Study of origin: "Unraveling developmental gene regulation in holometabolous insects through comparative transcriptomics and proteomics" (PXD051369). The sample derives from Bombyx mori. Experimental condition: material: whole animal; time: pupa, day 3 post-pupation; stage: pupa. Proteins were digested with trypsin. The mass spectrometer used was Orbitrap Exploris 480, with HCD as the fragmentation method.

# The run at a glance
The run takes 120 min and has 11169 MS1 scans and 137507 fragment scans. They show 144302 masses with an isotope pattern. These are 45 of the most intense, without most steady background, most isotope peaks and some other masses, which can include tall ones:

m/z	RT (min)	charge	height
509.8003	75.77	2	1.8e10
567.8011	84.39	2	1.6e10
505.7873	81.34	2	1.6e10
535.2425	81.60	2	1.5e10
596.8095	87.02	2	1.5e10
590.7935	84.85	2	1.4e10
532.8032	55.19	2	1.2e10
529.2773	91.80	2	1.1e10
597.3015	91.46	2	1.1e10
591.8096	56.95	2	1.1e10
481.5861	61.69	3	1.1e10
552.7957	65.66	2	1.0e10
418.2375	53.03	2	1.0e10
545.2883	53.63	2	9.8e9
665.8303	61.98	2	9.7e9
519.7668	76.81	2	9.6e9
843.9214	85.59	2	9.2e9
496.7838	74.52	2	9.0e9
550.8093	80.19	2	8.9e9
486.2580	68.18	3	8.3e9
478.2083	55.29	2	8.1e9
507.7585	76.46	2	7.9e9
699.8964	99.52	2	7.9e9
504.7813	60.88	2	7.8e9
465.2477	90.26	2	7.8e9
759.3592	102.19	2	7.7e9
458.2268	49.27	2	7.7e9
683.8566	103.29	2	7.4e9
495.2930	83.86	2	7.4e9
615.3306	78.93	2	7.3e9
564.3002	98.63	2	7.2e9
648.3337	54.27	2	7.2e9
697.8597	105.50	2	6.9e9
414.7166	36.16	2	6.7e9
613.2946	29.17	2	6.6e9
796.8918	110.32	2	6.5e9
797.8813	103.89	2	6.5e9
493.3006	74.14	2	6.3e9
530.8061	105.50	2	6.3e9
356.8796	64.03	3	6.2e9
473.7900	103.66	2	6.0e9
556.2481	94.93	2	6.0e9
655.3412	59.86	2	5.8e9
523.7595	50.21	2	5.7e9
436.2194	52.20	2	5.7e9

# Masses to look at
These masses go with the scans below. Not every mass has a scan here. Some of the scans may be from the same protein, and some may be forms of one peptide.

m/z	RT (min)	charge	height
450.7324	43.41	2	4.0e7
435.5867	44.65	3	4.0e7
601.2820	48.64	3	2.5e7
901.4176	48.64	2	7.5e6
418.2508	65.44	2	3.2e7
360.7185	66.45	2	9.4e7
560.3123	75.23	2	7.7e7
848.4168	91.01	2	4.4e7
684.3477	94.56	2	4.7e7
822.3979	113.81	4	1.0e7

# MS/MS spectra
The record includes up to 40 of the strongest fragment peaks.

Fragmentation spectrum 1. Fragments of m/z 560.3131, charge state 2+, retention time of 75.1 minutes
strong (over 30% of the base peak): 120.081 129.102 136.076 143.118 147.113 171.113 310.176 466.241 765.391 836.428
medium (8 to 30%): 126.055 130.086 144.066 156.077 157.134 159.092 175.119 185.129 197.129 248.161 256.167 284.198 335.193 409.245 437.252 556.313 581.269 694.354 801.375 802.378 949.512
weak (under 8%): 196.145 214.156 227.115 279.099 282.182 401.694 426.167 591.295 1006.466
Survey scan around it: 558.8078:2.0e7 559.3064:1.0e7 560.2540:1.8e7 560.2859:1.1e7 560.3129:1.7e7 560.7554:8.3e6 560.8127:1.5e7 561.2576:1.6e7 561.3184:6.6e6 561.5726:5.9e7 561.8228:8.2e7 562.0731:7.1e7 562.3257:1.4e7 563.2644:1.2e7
Ions assigned: 175.119 [y1], 466.241 [y4], 581.269 [y5], 694.354 [y6], 765.391 [y7], 836.428 [y8], 949.512 [y9], 171.113 [b2], 284.198 [b3], 143.118 [a2], 157.134 [internal-LA-CO], 185.129 [internal-LA], 256.167 [internal-LAA], 136.076 [imm Y]
Plausible peptides:
  AVLAALDAGYR: 0.99
Source protein: NADP-dependent oxidoreductase domain-containing protein (A0A8R2AHP3)

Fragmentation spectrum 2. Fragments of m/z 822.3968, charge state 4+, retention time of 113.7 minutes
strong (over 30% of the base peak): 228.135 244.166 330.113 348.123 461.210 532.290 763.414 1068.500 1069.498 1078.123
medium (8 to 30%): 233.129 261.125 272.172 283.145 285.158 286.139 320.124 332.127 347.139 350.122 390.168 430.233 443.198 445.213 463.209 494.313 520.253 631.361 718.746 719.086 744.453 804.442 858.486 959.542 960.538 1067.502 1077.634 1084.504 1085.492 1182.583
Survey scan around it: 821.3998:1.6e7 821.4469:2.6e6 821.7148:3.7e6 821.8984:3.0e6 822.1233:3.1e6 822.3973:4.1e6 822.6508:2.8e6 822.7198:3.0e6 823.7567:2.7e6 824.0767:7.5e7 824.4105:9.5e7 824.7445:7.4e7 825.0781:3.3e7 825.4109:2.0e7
Ions assigned: 244.166 [y2], 494.313 [y4], 763.414 [y7], 228.135 [b2], 285.158 [b3]
Plausible peptides:
  NLGLDYIDMYLM[+15.9949]HTPFAFEHVPGDLHPK: 0.30
  NLGLDYIDM[+15.9949]YLMHTPFAFEHVPGDLHPK: 0.30
Source protein: NADP-dependent oxidoreductase domain-containing protein (A0A8R2AHP3), if the peptide is right

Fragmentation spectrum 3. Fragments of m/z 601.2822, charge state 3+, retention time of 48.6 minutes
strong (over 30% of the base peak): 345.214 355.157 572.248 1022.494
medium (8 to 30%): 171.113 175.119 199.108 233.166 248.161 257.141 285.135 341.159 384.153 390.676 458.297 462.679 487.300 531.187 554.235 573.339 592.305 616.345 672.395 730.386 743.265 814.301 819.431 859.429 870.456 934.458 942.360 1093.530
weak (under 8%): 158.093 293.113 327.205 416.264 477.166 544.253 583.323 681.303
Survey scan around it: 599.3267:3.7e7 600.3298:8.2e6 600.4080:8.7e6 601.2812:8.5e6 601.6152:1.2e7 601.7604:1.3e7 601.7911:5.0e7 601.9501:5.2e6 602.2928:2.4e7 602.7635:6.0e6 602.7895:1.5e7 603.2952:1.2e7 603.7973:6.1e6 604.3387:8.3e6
Ions assigned: 175.119 [y1], 416.264 [y4], 487.300 [y5], 616.345 [y6], 730.386 [y7], 859.429 [y8], 1022.494 [y9], 1093.530 [y10], 285.135 [b2], 572.248 [b5], 355.157 [b6++], 390.676 [b7++], 158.093 [y1-NH3], 554.235 [b5-H2O], 257.141 [a2], 544.253 [a5], 171.113 [internal-LG], 293.113 [internal-YE]
Plausible peptides:
  HFDTAHAYENEAALGR: 0.99
Source protein: NADP-dependent oxidoreductase domain-containing protein (A0A8R2AHP3)

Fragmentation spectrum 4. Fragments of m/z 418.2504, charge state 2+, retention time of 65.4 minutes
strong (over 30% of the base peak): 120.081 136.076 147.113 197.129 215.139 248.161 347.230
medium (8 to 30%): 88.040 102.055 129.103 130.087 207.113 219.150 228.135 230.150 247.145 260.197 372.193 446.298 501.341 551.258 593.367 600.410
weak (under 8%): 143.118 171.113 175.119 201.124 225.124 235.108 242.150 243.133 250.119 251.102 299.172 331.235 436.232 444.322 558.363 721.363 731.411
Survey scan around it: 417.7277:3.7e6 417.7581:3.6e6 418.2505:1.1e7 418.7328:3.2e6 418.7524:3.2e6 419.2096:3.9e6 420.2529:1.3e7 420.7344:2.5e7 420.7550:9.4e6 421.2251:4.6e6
Ions assigned: 147.113 [y1], 248.161 [y2], 347.230 [y3], 446.298 [y4], 593.367 [y5], 243.133 [b2], 129.103 [y1-H2O], 130.087 [y1-NH3], 230.150 [y2-H2O], 225.124 [b2-H2O], 372.193 [b3-H2O], 102.055 [a1], 215.139 [a2], 201.124 [internal-VT], 219.150 [internal-FV-CO], 247.145 [internal-FV], 120.081 [imm F]
Plausible peptides:
  ELFVVTK: 0.95
Source protein: NADP-dependent oxidoreductase domain-containing protein (A0A8R2AHP3)

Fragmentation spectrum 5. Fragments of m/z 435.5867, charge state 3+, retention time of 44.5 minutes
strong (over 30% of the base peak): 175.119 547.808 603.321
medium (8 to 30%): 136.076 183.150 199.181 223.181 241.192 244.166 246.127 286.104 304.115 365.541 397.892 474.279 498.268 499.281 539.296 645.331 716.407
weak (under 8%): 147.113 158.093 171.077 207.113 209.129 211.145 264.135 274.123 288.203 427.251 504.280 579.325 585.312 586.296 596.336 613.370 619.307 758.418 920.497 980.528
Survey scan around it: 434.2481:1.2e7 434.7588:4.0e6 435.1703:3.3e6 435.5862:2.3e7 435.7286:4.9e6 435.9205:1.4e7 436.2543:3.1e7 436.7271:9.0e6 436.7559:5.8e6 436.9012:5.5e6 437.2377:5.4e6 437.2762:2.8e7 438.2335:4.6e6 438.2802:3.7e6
Ions assigned: 175.119 [y1], 613.370 [y5], 499.281 [y9++], 547.808 [y10++], 365.541 [y10+++], 596.336 [y11++], 397.892 [y11+++], 211.145 [b2], 158.093 [y1-NH3], 980.528 [y9-NH3], 539.296 [y10-NH3++], 183.150 [a2]
Plausible peptides:
  LPPGGNRPELVR: 0.90
Source protein: NADP-dependent oxidoreductase domain-containing protein (A0A8R2AHP3)

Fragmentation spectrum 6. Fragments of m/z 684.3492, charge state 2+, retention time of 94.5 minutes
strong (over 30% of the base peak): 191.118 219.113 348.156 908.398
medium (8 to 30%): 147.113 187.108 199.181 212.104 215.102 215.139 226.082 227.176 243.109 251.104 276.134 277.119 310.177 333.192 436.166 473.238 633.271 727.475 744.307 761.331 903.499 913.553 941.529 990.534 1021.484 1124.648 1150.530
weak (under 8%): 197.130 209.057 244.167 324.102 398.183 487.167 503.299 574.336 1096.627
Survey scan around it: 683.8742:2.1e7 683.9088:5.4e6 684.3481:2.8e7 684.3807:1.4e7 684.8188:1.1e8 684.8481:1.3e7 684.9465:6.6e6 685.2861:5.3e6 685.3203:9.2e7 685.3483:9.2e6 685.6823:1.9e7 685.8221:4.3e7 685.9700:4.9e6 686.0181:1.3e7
Ions assigned: 147.113 [y1], 333.192 [y2], 503.299 [y4], 574.336 [y5], 903.499 [y8], 990.534 [y9], 215.102 [b2], 187.108 [a2]
Plausible peptides:
  VDYSTDLAAVWK: 0.90
Source protein: NADP-dependent oxidoreductase domain-containing protein (A0A8R2AHP3)
Probable second peptide in the scan: AFEIFQC[+57.0215]YYK (2+, m/z 684.82): 219.113 [b2], 310.177 [y2], 348.156 [b3], 473.238 [y3], 633.271 [y4], 761.331 [y5], 908.398 [y6], 1021.484 [y7], 1150.530 [y8]

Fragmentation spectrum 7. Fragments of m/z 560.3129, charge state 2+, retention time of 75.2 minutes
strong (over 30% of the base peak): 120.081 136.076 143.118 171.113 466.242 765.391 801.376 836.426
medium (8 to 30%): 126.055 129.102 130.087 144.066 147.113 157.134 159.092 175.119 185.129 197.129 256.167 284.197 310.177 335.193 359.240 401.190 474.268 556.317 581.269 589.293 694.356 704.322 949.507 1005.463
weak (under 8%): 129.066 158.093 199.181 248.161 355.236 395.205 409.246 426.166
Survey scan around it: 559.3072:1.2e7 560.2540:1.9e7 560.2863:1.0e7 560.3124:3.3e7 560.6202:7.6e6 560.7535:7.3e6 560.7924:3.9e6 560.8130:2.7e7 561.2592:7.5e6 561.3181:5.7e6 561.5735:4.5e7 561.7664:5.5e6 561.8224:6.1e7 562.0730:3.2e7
Same precursor as scan 1 and at about the same time. Shared peaks include scan 1's b3, y1, y4, y5, y6, y7, y8 and y9.
Ions assigned: 175.119 [y1], 395.205 [y3], 466.242 [y4], 581.269 [y5], 694.356 [y6], 765.391 [y7], 836.426 [y8], 949.507 [y9], 171.113 [b2], 284.197 [b3], 355.236 [b4], 158.093 [y1-NH3], 143.118 [a2], 129.066 [internal-AG], 157.134 [internal-LA-CO], 185.129 [internal-LA], 256.167 [internal-LAA], 136.076 [imm Y]
Plausible peptides:
  AVLAALDAGYR: 0.99
Source protein: NADP-dependent oxidoreductase domain-containing protein (A0A8R2AHP3)

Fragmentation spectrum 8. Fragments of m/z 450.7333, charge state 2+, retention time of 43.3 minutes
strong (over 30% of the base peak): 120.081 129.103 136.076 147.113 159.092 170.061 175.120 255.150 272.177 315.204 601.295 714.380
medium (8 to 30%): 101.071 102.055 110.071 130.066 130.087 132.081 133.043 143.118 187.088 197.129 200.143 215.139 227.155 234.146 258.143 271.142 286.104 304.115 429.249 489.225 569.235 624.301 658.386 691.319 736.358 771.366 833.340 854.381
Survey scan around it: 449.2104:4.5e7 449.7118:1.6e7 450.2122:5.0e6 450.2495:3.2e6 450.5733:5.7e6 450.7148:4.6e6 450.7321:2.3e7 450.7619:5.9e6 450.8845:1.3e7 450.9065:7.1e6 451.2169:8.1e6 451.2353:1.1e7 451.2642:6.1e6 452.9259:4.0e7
Ions assigned: 147.113 [y1], 315.204 [y3], 429.249 [y4], 601.295 [y6], 714.380 [y7], 129.103 [y1-H2O], 130.087 [y1-NH3], 569.235 [b5-NH3], 272.177 [a2], 159.092 [imm W]
Plausible peptides:
  WIGDNPAK: 0.99
Source protein: NADP-dependent oxidoreductase domain-containing protein (A0A8R2AHP3)

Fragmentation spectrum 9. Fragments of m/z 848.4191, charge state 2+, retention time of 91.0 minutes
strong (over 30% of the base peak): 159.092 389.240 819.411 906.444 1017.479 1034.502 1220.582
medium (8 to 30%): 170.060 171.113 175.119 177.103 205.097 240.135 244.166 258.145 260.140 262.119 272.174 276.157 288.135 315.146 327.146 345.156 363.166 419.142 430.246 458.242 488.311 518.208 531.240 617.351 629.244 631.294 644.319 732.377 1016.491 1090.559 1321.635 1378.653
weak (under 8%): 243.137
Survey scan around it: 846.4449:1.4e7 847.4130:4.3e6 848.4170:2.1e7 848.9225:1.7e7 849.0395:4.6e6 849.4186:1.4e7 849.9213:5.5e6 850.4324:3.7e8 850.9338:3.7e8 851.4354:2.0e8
Ions assigned: 276.157 [y2], 389.240 [y3], 488.311 [y4], 617.351 [y5], 732.377 [y6], 819.411 [y7], 906.444 [y8], 1034.502 [y9], 1220.582 [y10], 1321.635 [y11], 1378.653 [y12], 171.113 [b2], 258.145 [y2-H2O], 1016.491 [y9-H2O], 1017.479 [y9-NH3], 458.242 [b5-H2O], 644.319 [b6-H2O], 177.103 [internal-GF-CO], 205.097 [internal-GF], 243.137 [internal-LE], 260.140 [internal-TW-CO], 262.119 [internal-GFG], 288.135 [internal-TW], 315.146 [internal-WQ], 327.146 [internal-GTW-H2O], 345.156 [internal-GTW], 363.166 [internal-GFGT], 419.142 [internal-SSDE], 159.092 [imm W]
Plausible peptides:
  IGFGTWQSSDEVLEK: 0.99
Source protein: NADP-dependent oxidoreductase domain-containing protein (A0A8R2AHP3)

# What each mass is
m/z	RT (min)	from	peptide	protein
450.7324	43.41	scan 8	WIGDNPAK	NADP-dependent oxidoreductase domain-containing protein (A0A8R2AHP3)
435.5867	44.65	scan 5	LPPGGNRPELVR	NADP-dependent oxidoreductase domain-containing protein (A0A8R2AHP3)
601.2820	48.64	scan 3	HFDTAHAYENEAALGR	NADP-dependent oxidoreductase domain-containing protein (A0A8R2AHP3)
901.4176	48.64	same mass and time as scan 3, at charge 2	HFDTAHAYENEAALGR	NADP-dependent oxidoreductase domain-containing protein (A0A8R2AHP3)
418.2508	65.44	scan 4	ELFVVTK	NADP-dependent oxidoreductase domain-containing protein (A0A8R2AHP3)
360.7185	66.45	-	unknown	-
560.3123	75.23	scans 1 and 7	AVLAALDAGYR	NADP-dependent oxidoreductase domain-containing protein (A0A8R2AHP3)
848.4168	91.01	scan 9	IGFGTWQSSDEVLEK	NADP-dependent oxidoreductase domain-containing protein (A0A8R2AHP3)
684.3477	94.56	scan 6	VDYSTDLAAVWK	NADP-dependent oxidoreductase domain-containing protein (A0A8R2AHP3)
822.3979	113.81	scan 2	NLGLDYIDMYLM[+15.9949]HTPFAFEHVPGDLHPK (only a guess)	NADP-dependent oxidoreductase domain-containing protein (A0A8R2AHP3), if the peptide is right

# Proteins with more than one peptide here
- Scans 1, 3, 4, 5, 6, 7, 8 and 9: 7 peptides of NADP-dependent oxidoreductase domain-containing protein (A0A8R2AHP3). These scans cover residues 18-59, 64-71, 74-92 and 136-147 of its 324 residues. Scan 2 may belong here too.